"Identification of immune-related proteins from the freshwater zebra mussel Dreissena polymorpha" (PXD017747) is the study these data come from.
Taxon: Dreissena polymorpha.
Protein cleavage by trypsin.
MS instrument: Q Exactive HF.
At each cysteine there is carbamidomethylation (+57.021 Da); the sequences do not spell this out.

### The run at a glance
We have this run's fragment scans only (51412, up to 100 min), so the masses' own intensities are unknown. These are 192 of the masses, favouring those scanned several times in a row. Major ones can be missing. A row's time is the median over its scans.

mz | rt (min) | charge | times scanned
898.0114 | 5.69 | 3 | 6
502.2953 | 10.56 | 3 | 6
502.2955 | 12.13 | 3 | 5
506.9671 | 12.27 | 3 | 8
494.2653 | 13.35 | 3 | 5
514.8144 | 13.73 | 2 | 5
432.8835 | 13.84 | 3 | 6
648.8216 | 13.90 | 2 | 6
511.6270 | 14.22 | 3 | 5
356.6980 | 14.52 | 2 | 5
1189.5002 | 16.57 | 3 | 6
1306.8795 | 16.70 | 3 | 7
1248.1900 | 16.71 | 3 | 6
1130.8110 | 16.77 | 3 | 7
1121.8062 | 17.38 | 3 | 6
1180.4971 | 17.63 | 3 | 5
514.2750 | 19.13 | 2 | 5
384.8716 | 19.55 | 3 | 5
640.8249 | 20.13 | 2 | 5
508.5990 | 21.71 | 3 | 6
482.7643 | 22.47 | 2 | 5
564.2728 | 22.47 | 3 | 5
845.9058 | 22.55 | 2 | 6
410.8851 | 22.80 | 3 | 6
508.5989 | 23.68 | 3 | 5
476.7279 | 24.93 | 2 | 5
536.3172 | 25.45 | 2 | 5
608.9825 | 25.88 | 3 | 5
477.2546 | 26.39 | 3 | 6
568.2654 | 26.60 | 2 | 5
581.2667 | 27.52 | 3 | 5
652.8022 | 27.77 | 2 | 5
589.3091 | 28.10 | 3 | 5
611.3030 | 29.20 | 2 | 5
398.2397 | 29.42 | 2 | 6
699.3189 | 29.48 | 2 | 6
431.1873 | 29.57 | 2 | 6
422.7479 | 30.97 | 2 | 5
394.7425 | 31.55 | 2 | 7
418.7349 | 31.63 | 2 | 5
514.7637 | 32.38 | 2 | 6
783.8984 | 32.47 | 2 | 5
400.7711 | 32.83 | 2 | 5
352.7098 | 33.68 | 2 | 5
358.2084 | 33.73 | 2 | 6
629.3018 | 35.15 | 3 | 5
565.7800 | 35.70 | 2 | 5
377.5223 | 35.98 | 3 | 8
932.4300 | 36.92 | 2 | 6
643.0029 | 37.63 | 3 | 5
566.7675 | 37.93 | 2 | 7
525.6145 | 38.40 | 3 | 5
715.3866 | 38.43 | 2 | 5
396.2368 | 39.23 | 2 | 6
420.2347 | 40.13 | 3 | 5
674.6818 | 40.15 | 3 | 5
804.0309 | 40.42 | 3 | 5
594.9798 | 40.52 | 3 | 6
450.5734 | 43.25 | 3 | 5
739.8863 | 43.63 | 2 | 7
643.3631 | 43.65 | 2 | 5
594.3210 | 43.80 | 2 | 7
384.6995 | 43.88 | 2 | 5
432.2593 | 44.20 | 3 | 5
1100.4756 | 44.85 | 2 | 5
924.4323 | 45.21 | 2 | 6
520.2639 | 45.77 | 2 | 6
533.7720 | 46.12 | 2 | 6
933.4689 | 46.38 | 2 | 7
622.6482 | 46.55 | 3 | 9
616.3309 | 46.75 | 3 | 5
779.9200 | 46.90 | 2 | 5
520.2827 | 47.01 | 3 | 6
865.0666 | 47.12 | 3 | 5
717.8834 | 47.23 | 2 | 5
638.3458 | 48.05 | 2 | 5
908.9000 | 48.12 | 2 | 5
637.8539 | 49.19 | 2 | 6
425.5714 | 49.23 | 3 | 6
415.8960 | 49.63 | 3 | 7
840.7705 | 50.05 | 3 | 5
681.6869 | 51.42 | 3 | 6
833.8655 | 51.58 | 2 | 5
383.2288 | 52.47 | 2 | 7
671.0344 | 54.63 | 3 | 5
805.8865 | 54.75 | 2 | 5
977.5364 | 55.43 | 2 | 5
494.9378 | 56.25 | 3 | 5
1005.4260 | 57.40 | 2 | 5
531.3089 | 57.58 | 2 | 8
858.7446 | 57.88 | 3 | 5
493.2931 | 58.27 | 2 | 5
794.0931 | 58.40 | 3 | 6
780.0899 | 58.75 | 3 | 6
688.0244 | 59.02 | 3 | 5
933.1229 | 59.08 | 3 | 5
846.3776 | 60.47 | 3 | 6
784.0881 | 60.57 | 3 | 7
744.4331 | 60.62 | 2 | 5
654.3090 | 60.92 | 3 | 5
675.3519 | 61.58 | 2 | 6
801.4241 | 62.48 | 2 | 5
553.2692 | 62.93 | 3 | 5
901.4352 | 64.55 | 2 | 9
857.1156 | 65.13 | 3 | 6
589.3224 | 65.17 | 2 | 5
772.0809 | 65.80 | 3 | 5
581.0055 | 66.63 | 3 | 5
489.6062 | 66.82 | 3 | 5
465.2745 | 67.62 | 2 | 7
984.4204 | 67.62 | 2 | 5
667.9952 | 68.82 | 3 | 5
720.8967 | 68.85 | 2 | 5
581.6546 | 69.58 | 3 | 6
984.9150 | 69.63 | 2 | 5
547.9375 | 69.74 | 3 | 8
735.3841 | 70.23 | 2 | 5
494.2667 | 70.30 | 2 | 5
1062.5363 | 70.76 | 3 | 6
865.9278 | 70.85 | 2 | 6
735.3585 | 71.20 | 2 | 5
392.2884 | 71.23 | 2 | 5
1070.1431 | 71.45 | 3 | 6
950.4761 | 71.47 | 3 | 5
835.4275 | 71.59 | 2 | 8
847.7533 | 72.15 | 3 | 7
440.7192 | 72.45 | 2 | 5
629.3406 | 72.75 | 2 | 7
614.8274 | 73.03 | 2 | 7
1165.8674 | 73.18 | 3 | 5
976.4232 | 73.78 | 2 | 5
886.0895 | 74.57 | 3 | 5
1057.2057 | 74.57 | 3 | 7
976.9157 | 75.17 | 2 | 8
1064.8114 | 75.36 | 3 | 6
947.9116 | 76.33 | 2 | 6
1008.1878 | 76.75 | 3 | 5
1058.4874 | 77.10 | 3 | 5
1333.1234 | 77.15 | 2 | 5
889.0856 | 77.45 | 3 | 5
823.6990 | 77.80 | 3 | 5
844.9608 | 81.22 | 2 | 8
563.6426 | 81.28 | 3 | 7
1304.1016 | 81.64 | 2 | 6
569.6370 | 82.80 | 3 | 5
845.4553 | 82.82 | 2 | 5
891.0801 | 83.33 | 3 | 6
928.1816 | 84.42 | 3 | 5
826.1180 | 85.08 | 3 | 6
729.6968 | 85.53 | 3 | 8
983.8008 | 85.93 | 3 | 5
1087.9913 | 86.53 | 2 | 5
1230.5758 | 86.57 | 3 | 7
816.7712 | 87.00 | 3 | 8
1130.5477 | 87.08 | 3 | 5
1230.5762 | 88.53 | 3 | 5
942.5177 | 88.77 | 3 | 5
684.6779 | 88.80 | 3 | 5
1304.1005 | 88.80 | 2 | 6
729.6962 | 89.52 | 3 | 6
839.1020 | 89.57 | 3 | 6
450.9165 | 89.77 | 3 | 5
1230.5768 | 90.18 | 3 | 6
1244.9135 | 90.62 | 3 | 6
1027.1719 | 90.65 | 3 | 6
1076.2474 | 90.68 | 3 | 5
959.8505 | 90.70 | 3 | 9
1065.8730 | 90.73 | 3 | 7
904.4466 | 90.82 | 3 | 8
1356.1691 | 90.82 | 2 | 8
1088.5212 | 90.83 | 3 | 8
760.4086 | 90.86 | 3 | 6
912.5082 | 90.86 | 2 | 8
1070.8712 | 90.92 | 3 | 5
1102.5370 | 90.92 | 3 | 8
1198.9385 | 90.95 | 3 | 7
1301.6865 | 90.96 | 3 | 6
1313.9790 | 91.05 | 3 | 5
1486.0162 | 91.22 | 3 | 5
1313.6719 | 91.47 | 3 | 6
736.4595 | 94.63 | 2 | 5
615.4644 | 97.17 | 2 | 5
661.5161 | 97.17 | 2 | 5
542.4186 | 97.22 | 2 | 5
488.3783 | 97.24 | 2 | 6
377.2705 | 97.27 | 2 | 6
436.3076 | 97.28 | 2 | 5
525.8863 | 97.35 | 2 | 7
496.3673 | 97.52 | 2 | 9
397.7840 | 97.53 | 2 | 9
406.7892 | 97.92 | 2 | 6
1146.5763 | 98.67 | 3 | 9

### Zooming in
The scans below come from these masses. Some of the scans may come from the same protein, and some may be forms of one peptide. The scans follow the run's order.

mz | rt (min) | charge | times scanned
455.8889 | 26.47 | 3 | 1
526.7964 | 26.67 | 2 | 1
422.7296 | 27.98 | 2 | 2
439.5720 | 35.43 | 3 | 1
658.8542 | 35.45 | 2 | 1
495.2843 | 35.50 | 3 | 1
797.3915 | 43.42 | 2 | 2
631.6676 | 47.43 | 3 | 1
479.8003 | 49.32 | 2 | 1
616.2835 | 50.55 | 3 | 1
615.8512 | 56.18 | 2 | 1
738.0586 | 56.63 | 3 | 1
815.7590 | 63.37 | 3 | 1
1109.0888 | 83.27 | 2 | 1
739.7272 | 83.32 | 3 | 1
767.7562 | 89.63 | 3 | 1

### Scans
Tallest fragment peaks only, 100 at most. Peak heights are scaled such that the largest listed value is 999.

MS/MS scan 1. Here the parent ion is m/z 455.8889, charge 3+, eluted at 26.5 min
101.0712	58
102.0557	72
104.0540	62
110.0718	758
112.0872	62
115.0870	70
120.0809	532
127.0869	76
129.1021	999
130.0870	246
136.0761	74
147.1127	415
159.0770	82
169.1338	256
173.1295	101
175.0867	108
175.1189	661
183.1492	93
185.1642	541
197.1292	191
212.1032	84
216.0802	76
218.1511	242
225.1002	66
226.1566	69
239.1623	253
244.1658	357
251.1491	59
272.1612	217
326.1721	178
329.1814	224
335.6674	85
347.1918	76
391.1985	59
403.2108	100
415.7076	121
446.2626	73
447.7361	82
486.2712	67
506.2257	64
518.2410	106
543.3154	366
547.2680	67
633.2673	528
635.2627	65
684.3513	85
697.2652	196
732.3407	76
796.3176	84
Top candidate: KFDDDTTPVEAK [near certain, 99%]
Source protein: Nucleolar protein 58 (DPMN_188045, A0A9D4DT63)
Assignments: 102.0557 immonium E, 120.0809 immonium F, 129.1021 y1-H2O+, 130.0870 y1-NH3+, 147.1127 y1+, 218.1511 y2+, 272.1612 y5++, 326.1721 int. PVE, 329.1814 y3-H2O+, 347.1918 y3+, 391.1985 b3+, 446.2626 y4+, 506.2257 b4+, 543.3154 y5+

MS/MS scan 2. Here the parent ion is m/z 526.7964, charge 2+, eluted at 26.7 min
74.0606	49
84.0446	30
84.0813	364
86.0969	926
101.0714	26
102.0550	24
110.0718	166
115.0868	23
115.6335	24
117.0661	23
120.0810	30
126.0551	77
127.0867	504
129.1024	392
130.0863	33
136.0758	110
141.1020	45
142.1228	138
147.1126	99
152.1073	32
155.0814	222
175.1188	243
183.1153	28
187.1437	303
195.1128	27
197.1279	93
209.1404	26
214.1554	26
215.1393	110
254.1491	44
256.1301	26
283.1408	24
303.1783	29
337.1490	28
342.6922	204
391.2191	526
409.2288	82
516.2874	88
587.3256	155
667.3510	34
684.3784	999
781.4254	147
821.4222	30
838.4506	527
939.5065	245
Top candidate: ITGPPANVQR [near certain, 99%]
Source protein: K Homology domain-containing protein (DPMN_129122, A0A9D4H8G3)
Assignments: 74.0606 immonium T, 84.0446 immonium Q-NH3, 86.0969 immonium L/I, 101.0714 immonium Q, 127.0867 int. GP-CO, 155.0814 int. GP, 175.1188 y1+, 187.1437 a2+, 195.1128 int. PP, 197.1279 b2-H2O+, 215.1393 b2+, 254.1491 b3-H2O+, 256.1301 int. TGP, 283.1408 int. PAN, 303.1783 y2+, 342.6922 y6++, 391.2191 y7++, 516.2874 y4+, 587.3256 y5+, 667.3510 y6-NH3+, 684.3784 y6+, 781.4254 y7+, 821.4222 y8-NH3+, 838.4506 y8+, 939.5065 y9+

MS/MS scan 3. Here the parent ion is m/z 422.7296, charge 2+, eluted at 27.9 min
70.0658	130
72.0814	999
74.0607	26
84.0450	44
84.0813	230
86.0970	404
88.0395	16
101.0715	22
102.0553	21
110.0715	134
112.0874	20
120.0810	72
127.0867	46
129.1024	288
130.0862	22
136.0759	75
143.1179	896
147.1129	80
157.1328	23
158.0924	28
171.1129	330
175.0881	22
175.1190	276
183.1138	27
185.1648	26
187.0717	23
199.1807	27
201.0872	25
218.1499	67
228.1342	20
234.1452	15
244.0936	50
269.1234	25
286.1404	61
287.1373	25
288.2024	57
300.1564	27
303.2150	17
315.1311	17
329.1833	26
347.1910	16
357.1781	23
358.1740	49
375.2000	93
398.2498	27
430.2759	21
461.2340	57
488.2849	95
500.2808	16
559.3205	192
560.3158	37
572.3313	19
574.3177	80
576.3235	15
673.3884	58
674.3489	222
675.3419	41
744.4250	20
Top candidate: AVDALAER [near certain, 98%]
Source protein: K Homology domain-containing protein (DPMN_129122, A0A9D4H8G3)
Assignments: 72.0814 immonium V, 84.0450 immonium E-H2O, 86.0970 immonium L/I, 88.0395 immonium D, 102.0553 immonium E, 112.0874 immonium R-NH3, 143.1179 a2+, 158.0924 y1-NH3+, 171.1129 b2+, 175.1190 y1+, 187.0717 int. DA, 201.0872 int. AE, 286.1404 b3+, 287.1373 y2-NH3+, 300.1564 int. DAL, 329.1833 a4+, 357.1781 b4+, 358.1740 y3-NH3+, 375.2000 y3+, 488.2849 y4+, 559.3205 y5+, 674.3489 y6+

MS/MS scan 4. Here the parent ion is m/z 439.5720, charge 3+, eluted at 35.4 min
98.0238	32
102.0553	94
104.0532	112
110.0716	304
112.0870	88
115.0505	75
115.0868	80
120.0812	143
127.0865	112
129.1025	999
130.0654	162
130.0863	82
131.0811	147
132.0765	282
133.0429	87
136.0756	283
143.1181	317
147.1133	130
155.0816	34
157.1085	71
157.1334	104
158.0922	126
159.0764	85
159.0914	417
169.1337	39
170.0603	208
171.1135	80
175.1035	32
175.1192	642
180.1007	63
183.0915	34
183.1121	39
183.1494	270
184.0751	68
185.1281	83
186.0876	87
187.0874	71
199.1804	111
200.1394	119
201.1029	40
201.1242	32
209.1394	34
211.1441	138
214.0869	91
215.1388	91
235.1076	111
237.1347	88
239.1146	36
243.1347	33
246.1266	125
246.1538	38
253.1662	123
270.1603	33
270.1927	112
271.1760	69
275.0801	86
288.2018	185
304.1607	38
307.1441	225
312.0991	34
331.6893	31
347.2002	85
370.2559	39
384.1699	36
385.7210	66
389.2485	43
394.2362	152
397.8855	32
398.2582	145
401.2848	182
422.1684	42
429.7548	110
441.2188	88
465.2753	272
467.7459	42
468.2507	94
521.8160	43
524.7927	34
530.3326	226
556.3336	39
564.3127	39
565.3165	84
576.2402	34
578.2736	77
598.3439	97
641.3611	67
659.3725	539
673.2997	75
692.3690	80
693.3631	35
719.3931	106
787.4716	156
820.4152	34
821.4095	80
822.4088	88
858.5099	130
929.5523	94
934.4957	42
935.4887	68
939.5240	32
Top candidate: NCLAAKEEILR [near certain, 99%]
Source protein: K Homology domain-containing protein (DPMN_129122, A0A9D4H8G3)
Assignments: 102.0553 immonium E, 112.0870 immonium R-NH3, 133.0429 immonium C(cam), 157.1085 y1-H2O+, 158.0922 y1-NH3+, 175.1192 y1+, 270.1927 y2-H2O+, 271.1760 y2-NH3+, 275.0801 b2+, 288.2018 y2+, 385.7210 y6-NH3++, 394.2362 y6++, 401.2848 y3+, 429.7548 y7++, 465.2753 y8++, 521.8160 y9++, 530.3326 y4+, 641.3611 y5-H2O+, 659.3725 y5+, 787.4716 y6+, 858.5099 y7+, 929.5523 y8+

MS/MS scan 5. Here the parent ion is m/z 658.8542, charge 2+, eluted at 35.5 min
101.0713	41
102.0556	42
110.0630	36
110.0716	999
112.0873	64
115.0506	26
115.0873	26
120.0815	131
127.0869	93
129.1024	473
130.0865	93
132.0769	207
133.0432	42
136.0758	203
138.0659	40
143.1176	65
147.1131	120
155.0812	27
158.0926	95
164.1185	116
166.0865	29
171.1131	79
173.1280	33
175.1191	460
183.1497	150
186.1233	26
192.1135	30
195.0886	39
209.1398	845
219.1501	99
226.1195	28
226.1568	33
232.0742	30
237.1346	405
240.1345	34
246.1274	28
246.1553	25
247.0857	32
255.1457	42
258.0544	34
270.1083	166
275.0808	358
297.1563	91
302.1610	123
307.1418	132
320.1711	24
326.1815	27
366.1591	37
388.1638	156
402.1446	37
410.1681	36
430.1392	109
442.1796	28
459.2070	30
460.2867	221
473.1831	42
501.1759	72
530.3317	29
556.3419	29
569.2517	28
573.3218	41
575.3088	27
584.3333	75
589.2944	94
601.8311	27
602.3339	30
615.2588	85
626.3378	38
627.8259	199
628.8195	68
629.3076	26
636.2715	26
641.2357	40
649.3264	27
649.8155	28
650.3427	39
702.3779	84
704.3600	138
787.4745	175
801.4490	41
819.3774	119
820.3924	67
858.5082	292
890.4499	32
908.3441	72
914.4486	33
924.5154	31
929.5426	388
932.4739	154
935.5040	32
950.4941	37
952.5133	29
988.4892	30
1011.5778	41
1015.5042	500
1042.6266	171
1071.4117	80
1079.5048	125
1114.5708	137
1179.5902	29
Same neutral mass as scan 4, at another charge and at about the same time. Shared peaks include that scan's b2+, y1+, y4+, y6+, y7+ and y8+.
Top candidate: NCLAAKEEILR [near certain, 99%]
Source protein: K Homology domain-containing protein (DPMN_129122, A0A9D4H8G3)
Assignments: 102.0556 immonium E, 112.0873 immonium R-NH3, 133.0432 immonium C(cam), 158.0926 y1-NH3+, 175.1191 y1+, 247.0857 a2+, 258.0544 b2-NH3+, 275.0808 b2+, 388.1638 b3+, 442.1796 b4-NH3+, 459.2070 b4+, 530.3317 y4+, 601.8311 y10++, 602.3339 y10++ 13C, 650.3427 parent-NH3++, 787.4745 y6+, 858.5082 y7+, 929.5426 y8+, 1042.6266 y9+

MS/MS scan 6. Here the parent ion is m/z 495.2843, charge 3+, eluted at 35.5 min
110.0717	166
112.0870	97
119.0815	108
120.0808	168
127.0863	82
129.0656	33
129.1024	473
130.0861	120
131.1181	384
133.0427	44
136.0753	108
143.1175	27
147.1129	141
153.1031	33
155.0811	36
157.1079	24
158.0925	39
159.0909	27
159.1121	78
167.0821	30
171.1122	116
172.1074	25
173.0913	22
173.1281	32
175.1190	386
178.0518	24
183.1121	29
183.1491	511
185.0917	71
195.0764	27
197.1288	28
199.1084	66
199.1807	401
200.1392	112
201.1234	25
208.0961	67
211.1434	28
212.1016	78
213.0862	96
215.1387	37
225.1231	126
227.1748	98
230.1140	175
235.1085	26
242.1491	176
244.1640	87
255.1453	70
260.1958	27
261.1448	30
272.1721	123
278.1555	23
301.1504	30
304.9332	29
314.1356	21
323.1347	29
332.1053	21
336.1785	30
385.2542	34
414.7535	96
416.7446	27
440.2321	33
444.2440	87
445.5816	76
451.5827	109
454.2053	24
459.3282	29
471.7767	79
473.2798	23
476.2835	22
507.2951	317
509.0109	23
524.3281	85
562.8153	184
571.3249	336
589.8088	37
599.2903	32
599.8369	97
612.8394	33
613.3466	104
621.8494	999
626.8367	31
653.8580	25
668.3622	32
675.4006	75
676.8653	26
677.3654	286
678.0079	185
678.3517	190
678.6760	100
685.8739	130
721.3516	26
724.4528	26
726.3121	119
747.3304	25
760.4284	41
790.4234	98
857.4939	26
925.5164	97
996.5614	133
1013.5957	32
Top candidate: LQTQANSSIRIPR [near certain, 99%]
Source protein: K Homology domain-containing protein (DPMN_129122, A0A9D4H8G3)
Assignments: 112.0870 immonium R-NH3, 157.1079 y1-H2O+, 158.0925 y1-NH3+, 175.1190 y1+, 225.1231 b2-NH3+, 242.1491 b2+, 255.1453 y2-NH3+, 272.1721 y2+, 301.1504 int. TQA, 385.2542 y3+, 414.7535 y7++, 471.7767 y8++, 507.2951 y9++, 524.3281 y4-NH3+, 562.8153 y10-NH3++, 571.3249 y10++, 612.8394 y11-H2O++, 621.8494 y11++, 676.8653 y12-H2O++, 677.3654 y12-NH3++, 685.8739 y12++, 724.4528 y6-NH3+, 925.5164 y8-NH3+, 996.5614 y9-NH3+, 1013.5957 y9+

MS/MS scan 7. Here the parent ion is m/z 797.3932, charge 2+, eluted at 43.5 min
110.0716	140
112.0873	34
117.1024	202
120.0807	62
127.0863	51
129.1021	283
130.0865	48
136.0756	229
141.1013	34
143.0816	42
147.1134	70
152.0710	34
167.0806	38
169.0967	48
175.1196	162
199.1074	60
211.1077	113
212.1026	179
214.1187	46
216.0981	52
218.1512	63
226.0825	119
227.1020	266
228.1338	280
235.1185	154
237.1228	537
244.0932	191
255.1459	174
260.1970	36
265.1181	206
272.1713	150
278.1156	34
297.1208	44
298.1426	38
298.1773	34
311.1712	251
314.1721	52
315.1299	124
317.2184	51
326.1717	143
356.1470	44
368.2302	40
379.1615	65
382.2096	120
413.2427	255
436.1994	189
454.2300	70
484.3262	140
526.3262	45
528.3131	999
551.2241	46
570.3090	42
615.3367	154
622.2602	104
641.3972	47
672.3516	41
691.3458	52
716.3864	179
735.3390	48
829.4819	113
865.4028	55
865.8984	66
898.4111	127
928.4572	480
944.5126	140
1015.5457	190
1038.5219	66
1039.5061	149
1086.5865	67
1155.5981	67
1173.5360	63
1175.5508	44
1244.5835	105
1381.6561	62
Top candidate: TYNEAADSTIPNVAK [near certain, 99%]
Source protein: Nucleolar protein 58 (DPMN_188045, A0A9D4DT63)
Assignments: 129.1021 y1-H2O+, 130.0865 y1-NH3+, 136.0756 immonium Y, 147.1134 y1+, 218.1512 y2+, 237.1228 a2+, 265.1181 b2+, 297.1208 int. NEA-H2O, 311.1712 int. PNV, 315.1299 int. NEA, 317.2184 y3+, 379.1615 b3+, 382.2096 int. PNVA, 528.3131 y5+, 641.3972 y6+, 829.4819 y8+, 944.5126 y9+, 1015.5457 y10+, 1086.5865 y11+

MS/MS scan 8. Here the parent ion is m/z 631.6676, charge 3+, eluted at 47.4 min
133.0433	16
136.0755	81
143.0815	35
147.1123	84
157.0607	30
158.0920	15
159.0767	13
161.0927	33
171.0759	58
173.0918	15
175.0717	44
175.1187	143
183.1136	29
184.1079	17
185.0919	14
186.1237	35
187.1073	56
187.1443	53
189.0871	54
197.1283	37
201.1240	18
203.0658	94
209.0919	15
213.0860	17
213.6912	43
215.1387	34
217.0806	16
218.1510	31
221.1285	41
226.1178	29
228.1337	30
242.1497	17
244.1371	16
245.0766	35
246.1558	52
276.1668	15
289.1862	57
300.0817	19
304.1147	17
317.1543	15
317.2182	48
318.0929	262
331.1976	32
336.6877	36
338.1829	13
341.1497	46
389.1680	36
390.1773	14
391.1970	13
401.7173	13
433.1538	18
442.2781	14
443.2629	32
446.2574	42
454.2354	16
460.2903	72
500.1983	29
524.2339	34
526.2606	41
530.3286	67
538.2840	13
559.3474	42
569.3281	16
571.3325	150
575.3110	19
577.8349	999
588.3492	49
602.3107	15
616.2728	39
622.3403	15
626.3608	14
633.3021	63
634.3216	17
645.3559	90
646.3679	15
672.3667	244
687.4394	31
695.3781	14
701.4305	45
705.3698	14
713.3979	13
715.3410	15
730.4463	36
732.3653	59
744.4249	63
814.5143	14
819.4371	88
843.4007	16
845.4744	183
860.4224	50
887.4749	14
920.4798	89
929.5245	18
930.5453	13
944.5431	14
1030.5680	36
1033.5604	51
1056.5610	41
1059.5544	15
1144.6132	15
Top candidate: DKFNQVQITFPDQGKK [near certain, 99%]
Source protein: K Homology domain-containing protein (DPMN_129122, A0A9D4H8G3)
Assignments: 147.1123 y1+, 226.1178 b2-H2O+, 317.1543 b5++, 336.6877 y6++, 390.1773 int. FNQ, 391.1970 b3+, 442.2781 y4-H2O+, 443.2629 y4-NH3+, 460.2903 y4+, 526.2606 int. PDQGK, 575.3110 y5+, 602.3107 b10-H2O++, 616.2728 b5-NH3+, 622.3403 y11-NH3++, 633.3021 b5+, 672.3667 y6+, 715.3410 b6-NH3+, 732.3653 b6+, 819.4371 y7+, 843.4007 b7-NH3+, 860.4224 b7+, 920.4798 y8+, 1033.5604 y9+, 1056.5610 b9-H2O+, 1144.6132 y10-NH3+
Further peaks fit a co-eluting peptide: SDDVTVDAGLAAK, 2+, precursor 631.32. Ions: 203.0658 b2+, 218.1510 y2+, 289.1862 y3+, 318.0929 b3+, 530.3286 y6+, 645.3559 y7+, 744.4249 y8+, 845.4744 y9+, 944.5431 y10+

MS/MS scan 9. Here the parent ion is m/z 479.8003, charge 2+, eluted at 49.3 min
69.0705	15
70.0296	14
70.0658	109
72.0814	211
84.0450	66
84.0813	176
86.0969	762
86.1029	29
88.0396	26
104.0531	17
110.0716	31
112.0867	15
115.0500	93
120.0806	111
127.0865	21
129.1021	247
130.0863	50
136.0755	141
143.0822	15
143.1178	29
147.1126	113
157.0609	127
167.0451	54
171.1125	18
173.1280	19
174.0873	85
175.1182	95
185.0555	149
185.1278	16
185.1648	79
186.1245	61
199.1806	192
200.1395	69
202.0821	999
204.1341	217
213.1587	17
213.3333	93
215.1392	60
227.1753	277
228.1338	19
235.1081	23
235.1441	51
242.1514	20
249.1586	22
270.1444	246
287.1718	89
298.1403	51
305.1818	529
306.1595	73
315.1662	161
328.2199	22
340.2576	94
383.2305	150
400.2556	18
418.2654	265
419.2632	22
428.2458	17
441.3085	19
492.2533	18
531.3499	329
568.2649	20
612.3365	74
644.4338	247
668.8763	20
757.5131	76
Top candidate: SNIIIITGK [near certain, 99%]
Source protein: K Homology domain-containing protein (DPMN_129122, A0A9D4H8G3)
Assignments: 84.0813 immonium K-NH3, 86.0969 immonium L/I, 129.1021 y1-H2O+, 130.0863 y1-NH3+, 147.1126 y1+, 174.0873 a2+, 185.0555 b2-NH3+, 186.1245 y2-H2O+, 199.1806 int. II-CO, 200.1395 int. NI-CO, 202.0821 b2+, 204.1341 y2+, 215.1392 int. IT, 227.1753 int. II, 228.1338 int. NI, 287.1718 a3+, 298.1403 b3-NH3+, 305.1818 y3+, 315.1662 b3+, 328.2199 int. IIT, 340.2576 int. III, 400.2556 y4-H2O+, 418.2654 y4+, 428.2458 b4+, 441.3085 int. IIIT, 531.3499 y5+, 644.4338 y6+, 757.5131 y7+

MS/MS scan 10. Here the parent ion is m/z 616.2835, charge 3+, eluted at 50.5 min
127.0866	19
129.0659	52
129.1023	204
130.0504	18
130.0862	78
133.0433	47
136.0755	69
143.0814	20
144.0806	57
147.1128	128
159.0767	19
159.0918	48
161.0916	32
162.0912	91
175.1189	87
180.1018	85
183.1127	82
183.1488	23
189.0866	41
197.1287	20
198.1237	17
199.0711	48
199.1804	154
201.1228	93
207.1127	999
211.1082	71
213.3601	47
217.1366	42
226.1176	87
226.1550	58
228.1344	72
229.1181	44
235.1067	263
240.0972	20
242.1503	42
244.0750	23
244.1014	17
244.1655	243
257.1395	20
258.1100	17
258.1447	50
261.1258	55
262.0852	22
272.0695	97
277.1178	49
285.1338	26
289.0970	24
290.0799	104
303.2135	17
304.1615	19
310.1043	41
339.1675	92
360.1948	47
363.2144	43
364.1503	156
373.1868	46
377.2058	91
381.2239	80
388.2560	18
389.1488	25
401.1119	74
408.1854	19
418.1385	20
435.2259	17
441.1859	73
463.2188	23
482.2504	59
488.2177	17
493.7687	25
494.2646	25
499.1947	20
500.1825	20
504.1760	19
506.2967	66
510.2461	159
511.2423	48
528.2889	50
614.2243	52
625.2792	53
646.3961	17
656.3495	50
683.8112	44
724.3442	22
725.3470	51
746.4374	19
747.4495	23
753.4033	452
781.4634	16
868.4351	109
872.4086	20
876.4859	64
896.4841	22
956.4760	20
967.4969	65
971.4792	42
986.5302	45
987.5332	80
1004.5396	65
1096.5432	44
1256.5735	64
Top candidate: SFEVQCEVDPQFHPK [near certain, 99%]
Source protein: K Homology domain-containing protein (DPMN_129122, A0A9D4H8G3)
Assignments: 129.1023 y1-H2O+, 130.0862 y1-NH3+, 133.0433 immonium C(cam), 147.1128 y1+, 198.1237 int. PQ-CO, 201.1228 int. EV-CO, 207.1127 a2+, 211.1082 int. EV-H2O, 226.1176 int. PQ, 226.1550 y2-H2O+, 228.1344 int. VQ, 229.1181 int. EV, 235.1067 b2+, 244.1655 y2+, 257.1395 int. FH-CO, 262.0852 int. CE-CO, 272.0695 int. CE-H2O, 277.1178 int. FE, 285.1338 int. FH, 289.0970 int. QC, 290.0799 int. CE, 363.2144 y3-H2O+, 364.1503 b3+, 373.1868 int. PQF, 377.2058 y6++, 381.2239 y3+, 389.1488 int. CEV, 418.1385 int. QCE, 435.2259 a4+, 463.2188 b4+, 488.2177 int. DPQF, 504.1760 int. CEVD, 510.2461 int. PQFH, 528.2889 y4+, 656.3495 y5+, 683.8112 y11-H2O++, 753.4033 y6+, 868.4351 y7+, 967.4969 y8+, 1096.5432 y9+, 1256.5735 y10+

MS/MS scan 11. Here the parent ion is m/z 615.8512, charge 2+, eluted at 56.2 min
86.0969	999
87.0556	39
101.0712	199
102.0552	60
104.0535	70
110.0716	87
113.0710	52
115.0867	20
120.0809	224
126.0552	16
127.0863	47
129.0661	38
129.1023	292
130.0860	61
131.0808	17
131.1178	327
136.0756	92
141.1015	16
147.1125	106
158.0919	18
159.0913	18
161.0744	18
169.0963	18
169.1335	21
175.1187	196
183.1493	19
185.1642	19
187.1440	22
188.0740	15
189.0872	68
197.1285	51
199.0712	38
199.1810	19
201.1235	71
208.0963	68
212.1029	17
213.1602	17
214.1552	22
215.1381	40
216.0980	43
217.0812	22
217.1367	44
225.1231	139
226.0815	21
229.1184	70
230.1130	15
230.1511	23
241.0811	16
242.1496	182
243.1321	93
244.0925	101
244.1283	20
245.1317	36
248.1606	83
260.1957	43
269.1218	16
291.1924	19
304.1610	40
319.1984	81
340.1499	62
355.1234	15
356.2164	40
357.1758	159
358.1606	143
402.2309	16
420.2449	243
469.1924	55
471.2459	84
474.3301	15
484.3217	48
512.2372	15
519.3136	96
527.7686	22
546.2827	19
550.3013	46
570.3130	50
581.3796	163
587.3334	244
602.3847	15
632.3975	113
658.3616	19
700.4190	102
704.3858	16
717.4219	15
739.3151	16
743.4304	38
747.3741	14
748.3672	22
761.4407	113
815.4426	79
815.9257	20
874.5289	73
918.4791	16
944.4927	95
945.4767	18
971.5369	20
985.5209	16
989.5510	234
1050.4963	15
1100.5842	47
Top candidate: LQDLELVTATK [near certain, 99%]
Source protein: K Homology domain-containing protein (DPMN_129122, A0A9D4H8G3)
Assignments: 86.0969 immonium L/I, 101.0712 immonium Q, 102.0552 immonium E, 129.1023 y1-H2O+, 130.0860 y1-NH3+, 147.1125 y1+, 185.1642 int. LV-CO, 201.1235 int. VT, 213.1602 int. LV, 214.1552 a2+, 215.1381 int. LE-CO, 216.0980 int. QD-CO, 225.1231 b2-NH3+, 229.1184 int. DL, 230.1511 y2-H2O+, 242.1496 b2+, 243.1321 int. LE, 244.0925 int. QD, 248.1606 y2+, 319.1984 y3+, 340.1499 b3-NH3+, 356.2164 int. LEL, 357.1758 b3+, 358.1606 int. DLE, 402.2309 y4-H2O+, 420.2449 y4+, 471.2459 int. DLEL, 519.3136 y5+, 550.3013 y10-H2O++, 632.3975 y6+, 743.4304 y7-H2O+, 761.4407 y7+, 874.5289 y8+, 971.5369 y9-H2O+, 989.5510 y9+, 1100.5842 y10-NH3+

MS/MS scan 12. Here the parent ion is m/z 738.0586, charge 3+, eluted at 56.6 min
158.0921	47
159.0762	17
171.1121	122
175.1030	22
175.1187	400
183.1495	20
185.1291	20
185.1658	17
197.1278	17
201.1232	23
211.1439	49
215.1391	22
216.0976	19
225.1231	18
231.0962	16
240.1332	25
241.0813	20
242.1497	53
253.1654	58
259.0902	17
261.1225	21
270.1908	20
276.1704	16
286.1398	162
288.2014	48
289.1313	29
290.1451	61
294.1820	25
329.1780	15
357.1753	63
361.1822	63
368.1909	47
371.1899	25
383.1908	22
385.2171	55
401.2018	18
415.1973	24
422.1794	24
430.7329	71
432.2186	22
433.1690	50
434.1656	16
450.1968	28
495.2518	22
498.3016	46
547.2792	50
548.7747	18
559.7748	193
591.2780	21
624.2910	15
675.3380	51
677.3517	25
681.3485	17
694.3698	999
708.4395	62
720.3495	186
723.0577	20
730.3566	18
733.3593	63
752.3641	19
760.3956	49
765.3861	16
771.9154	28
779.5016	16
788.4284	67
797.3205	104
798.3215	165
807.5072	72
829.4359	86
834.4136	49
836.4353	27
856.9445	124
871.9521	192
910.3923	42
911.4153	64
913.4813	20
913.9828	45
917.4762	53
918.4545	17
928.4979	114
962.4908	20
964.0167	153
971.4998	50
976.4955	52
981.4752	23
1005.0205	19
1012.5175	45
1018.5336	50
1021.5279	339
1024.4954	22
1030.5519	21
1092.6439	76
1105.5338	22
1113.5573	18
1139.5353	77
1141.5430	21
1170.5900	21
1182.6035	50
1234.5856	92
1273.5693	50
Against scan 3, the neutral mass is about 1367.71 Da heavier. The peaks in common include that scan's b2+, b3+, b4+ and y1+.
Top candidate: AVDALAERVQELELQKEDR [near certain, 99%]
Source protein: K Homology domain-containing protein (DPMN_129122, A0A9D4H8G3)
Assignments: 158.0921 y1-NH3+, 171.1121 b2+, 175.1187 y1+, 286.1398 b3+, 290.1451 y2+, 357.1753 b4+, 371.1899 int. QEL, 385.2171 int. ERV, 547.2792 y4+, 675.3380 y5+, 771.9154 y12++, 788.4284 y6+, 836.4353 y13++, 871.9521 y14++, 917.4762 y7+, 928.4979 y15++, 964.0167 y16++, 1012.5175 y17-H2O++, 1021.5279 y17++, 1030.5519 y8+, 1182.6035 b11+

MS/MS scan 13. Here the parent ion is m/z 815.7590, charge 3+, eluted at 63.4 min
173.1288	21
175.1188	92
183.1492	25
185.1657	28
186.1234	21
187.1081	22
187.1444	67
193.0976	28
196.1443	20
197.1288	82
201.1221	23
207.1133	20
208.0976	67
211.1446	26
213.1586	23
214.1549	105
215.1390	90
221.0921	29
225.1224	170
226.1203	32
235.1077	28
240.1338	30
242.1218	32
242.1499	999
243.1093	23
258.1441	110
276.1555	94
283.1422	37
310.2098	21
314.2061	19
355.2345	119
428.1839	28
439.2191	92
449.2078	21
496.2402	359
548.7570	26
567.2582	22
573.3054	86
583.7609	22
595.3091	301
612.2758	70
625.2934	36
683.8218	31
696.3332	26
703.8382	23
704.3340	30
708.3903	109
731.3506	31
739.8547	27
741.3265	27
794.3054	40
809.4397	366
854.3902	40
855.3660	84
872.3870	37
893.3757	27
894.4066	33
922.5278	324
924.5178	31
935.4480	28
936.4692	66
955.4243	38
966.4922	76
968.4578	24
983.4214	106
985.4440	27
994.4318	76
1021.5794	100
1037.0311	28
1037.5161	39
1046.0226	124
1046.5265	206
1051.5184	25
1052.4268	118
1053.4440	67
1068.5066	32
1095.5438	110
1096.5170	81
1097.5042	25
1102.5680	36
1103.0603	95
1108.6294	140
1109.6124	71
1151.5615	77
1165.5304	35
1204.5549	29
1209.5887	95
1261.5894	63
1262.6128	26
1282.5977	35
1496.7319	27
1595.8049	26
Top candidate: IQLPERNDENQSVITIVGYEK [near certain, 99%]
Source protein: K Homology domain-containing protein (DPMN_129122, A0A9D4H8G3)
Assignments: 183.1492 int. LP-CO, 185.1657 int. VI-CO, 187.1081 int. SV, 187.1444 int. IT-CO, 193.0976 int. GY-CO, 197.1288 int. IT-H2O, 211.1446 int. LP, 213.1586 int. VI, 214.1549 a2+, 215.1390 int. IT, 221.0921 int. GY, 225.1224 b2-NH3+, 242.1499 b2+, 243.1093 int. NQ, 258.1441 y2-H2O+, 276.1555 y2+, 314.2061 int. VIT, 355.2345 b3+, 439.2191 y3+, 496.2402 y4+, 595.3091 y5+, 612.2758 int. PERND, 703.8382 b12-H2O++, 704.3340 b12-NH3++, 708.3903 y6+, 809.4397 y7+, 922.5278 y8+, 966.4922 b8+, 1037.5161 y18-NH3++, 1046.0226 y18++, 1046.5265 y18++ 13C, 1095.5438 b9+, 1102.5680 y19++, 1108.6294 y10+, 1209.5887 b10+
Further peaks fit a co-eluting peptide: SEHSLASSLSSVGPITVAADCSDR, 3+, precursor 816.05. Ions: 175.1188 y1+, 625.2934 b6+, 794.3054 y7+, 893.3757 y8+, 994.4318 y9+, 1261.5894 y12+

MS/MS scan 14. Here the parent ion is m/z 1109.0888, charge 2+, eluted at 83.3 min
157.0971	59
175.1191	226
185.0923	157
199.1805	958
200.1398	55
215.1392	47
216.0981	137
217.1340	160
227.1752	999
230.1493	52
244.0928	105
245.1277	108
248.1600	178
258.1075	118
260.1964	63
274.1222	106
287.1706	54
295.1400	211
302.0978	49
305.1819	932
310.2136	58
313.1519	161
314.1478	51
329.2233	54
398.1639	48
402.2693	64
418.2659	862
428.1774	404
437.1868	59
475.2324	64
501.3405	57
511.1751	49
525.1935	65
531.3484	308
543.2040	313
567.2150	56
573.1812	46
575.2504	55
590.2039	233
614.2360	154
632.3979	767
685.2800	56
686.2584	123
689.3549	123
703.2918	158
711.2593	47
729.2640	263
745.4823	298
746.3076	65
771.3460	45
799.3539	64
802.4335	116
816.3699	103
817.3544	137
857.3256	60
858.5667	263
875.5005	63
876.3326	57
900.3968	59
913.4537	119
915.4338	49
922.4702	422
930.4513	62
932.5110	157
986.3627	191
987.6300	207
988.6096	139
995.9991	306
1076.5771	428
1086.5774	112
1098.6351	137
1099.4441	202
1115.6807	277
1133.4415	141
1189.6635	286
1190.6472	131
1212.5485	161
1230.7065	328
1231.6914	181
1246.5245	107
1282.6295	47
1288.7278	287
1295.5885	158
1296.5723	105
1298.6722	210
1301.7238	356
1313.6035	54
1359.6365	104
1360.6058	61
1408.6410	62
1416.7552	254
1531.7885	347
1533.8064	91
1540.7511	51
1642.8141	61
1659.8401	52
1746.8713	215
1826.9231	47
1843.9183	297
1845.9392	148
Top candidate: IIFPSQDDADQELITIIGTK [near certain, 99%]
Source protein: K Homology domain-containing protein (DPMN_129122, A0A9D4H8G3)
Assignments: 157.0971 int. PS-CO, 185.0923 int. PS, 199.1805 a2+, 215.1392 int. IT, 216.0981 int. SQ, 217.1340 int. FP-CO, 227.1752 b2+, 230.1493 y2-H2O+, 244.0928 int. QD, 245.1277 int. FP, 248.1600 y2+, 258.1075 int. QE, 287.1706 y3-H2O+, 295.1400 int. PSQ-H2O, 302.0978 int. DDA, 305.1819 y3+, 313.1519 int. PSQ, 418.2659 y4+, 428.1774 int. PSQD, 531.3484 y5+, 543.2040 int. PSQDD, 632.3979 y6+, 745.4823 y7+, 858.5667 y8+, 913.4537 y17-H2O++, 922.4702 y17++, 995.9991 y18++, 1098.6351 y10-NH3+, 1212.5485 b11-H2O+, 1230.7065 y11+, 1301.7238 y12+, 1416.7552 y13+, 1531.7885 y14+, 1642.8141 y15-NH3+, 1659.8401 y15+, 1746.8713 y16+, 1843.9183 y17+

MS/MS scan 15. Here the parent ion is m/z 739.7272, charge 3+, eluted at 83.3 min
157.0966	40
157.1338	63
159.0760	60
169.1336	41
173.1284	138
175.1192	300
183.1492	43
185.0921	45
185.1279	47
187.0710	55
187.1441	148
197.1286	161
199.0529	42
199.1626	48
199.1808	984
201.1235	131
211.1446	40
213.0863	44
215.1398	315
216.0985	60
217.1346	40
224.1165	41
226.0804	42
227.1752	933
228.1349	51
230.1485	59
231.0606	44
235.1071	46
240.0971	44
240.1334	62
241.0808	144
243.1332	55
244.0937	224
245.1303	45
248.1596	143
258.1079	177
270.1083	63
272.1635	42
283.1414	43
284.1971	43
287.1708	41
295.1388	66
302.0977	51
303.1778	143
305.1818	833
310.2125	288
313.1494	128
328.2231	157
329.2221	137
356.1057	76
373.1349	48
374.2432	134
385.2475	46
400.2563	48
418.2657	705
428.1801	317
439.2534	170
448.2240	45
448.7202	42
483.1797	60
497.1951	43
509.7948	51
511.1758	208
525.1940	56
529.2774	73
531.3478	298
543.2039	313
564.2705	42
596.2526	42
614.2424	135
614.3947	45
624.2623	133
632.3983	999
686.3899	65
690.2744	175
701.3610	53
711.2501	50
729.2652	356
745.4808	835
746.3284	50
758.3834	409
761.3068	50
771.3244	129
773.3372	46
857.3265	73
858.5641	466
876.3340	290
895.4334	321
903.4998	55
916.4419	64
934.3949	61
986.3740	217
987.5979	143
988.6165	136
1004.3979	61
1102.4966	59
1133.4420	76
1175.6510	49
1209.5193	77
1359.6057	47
The same neutral mass as scan 14, at another charge and at about the same time. The peaks in common include scan 14's b2+, y2+, y3+, y4+, y5+, y6+, y7+ and y8+.
Top candidate: IIFPSQDDADQELITIIGTK [near certain, 99%]
Source protein: K Homology domain-containing protein (DPMN_129122, A0A9D4H8G3)
Assignments: 157.0966 int. PS-CO, 159.0760 int. GT, 185.0921 int. PS, 187.0710 int. DA, 187.1441 int. IT-CO, 197.1286 int. IT-H2O, 199.1808 a2+, 201.1235 y4-NH3++, 215.1398 int. IT, 216.0985 int. SQ, 217.1346 int. FP-CO, 227.1752 b2+, 230.1485 y2-H2O+, 231.0606 int. DD, 240.0971 int. QE-H2O, 243.1332 int. EL, 244.0937 int. QD, 245.1303 int. FP, 248.1596 y2+, 258.1079 int. QE, 284.1971 int. IIG, 287.1708 y3-H2O+, 295.1388 int. PSQ-H2O, 302.0977 int. DDA, 305.1818 y3+, 310.2125 int. LIT-H2O, 313.1494 int. PSQ, 328.2231 int. LIT, 373.1349 int. DQE, 374.2432 b3+, 400.2563 y4-H2O+, 418.2657 y4+, 428.1801 int. PSQD, 531.3478 y5+, 543.2039 int. PSQDD, 614.2424 int. PSQDDA, 632.3983 y6+, 686.3899 b6+, 745.4808 y7+, 858.5641 y8+, 916.4419 b8+, 987.5979 y9+, 1102.4966 b10+, 1359.6057 b12+

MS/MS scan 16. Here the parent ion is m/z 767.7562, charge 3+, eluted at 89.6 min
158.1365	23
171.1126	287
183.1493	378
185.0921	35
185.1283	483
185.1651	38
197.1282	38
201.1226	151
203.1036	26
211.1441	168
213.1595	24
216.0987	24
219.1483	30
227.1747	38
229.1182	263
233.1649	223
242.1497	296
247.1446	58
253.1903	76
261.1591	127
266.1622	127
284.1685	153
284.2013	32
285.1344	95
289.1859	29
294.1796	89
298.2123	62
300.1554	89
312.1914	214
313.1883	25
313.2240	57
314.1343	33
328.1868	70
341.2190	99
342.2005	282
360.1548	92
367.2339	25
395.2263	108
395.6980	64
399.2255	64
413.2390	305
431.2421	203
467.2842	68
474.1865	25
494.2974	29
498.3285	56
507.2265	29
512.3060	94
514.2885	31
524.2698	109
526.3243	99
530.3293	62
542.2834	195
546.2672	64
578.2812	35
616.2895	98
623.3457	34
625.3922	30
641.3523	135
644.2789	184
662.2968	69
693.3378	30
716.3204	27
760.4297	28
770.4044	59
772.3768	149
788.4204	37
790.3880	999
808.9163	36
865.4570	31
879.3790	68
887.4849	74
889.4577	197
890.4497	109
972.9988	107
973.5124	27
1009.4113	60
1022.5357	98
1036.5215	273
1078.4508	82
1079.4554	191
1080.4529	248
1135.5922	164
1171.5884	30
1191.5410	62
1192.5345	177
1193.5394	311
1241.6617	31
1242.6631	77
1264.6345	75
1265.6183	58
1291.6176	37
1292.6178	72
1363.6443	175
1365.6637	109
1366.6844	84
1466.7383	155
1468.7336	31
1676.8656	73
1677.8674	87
Top candidate: ALLDLVPITTEVFVPFDFHK [near certain, 99%]
Source protein: K Homology domain-containing protein (DPMN_129122, A0A9D4H8G3)
Assignments: 185.1283 b2+, 266.1622 y2-H2O+, 284.1685 y2+, 294.1796 int. PIT-H2O, 298.2123 b3+, 312.1914 int. PIT, 328.1868 int. DLV, 342.2005 int. LLD, 360.1548 int. PFD, 395.2263 b4-H2O+, 395.6980 y6++, 413.2390 b4+, 431.2421 y3+, 498.3285 a5+, 507.2265 int. PFDF, 526.3243 b5+, 542.2834 int. PITTE, 546.2672 y4+, 625.3922 b6+, 641.3523 int. PITTEV, 644.2789 int. PFDFH, 693.3378 y5+, 772.3768 y6-H2O+, 790.3880 y6+, 889.4577 y7+, 1036.5215 y8+, 1135.5922 y9+, 1264.6345 y10+, 1466.7383 y12+, 1676.8656 y14+, 1677.8674 y14+ 13C

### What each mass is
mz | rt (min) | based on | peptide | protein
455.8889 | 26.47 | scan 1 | KFDDDTTPVEAK | Nucleolar protein 58 (A0A9D4DT63)
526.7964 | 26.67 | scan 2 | ITGPPANVQR | K Homology domain-containing protein (A0A9D4H8G3)
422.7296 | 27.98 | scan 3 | AVDALAER | K Homology domain-containing protein (A0A9D4H8G3)
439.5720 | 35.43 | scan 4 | NCLAAKEEILR | K Homology domain-containing protein (A0A9D4H8G3)
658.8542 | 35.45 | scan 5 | NCLAAKEEILR | K Homology domain-containing protein (A0A9D4H8G3)
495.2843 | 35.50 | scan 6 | LQTQANSSIRIPR | K Homology domain-containing protein (A0A9D4H8G3)
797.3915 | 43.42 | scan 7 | TYNEAADSTIPNVAK | Nucleolar protein 58 (A0A9D4DT63)
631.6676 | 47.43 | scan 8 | DKFNQVQITFPDQGKK | K Homology domain-containing protein (A0A9D4H8G3)
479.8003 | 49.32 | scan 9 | SNIIIITGK | K Homology domain-containing protein (A0A9D4H8G3)
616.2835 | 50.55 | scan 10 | SFEVQCEVDPQFHPK | K Homology domain-containing protein (A0A9D4H8G3)
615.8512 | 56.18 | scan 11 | LQDLELVTATK | K Homology domain-containing protein (A0A9D4H8G3)
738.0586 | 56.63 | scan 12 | AVDALAERVQELELQKEDR | K Homology domain-containing protein (A0A9D4H8G3)
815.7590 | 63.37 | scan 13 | IQLPERNDENQSVITIVGYEK | K Homology domain-containing protein (A0A9D4H8G3)
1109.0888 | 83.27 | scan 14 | IIFPSQDDADQELITIIGTK | K Homology domain-containing protein (A0A9D4H8G3)
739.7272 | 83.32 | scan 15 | IIFPSQDDADQELITIIGTK | K Homology domain-containing protein (A0A9D4H8G3)
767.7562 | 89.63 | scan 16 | ALLDLVPITTEVFVPFDFHK | K Homology domain-containing protein (A0A9D4H8G3)

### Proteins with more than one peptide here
- Scans 1 and 7: 2 peptides of Nucleolar protein 58 (DPMN_188045, A0A9D4DT63). These scans cover residues 500-514 and 517-528 of its 599 residues.
- Scans 2, 3, 4, 5, 6, 8, 9, 10, 11, 12, 13, 14, 15 and 16: 12 peptides of K Homology domain-containing protein (DPMN_129122, A0A9D4H8G3). These scans cover residues 69-81, 95-105, 457-472, 683-702, 858-866, 876-895, 930-958, 962-976 and 996-1027 of its 1188 residues.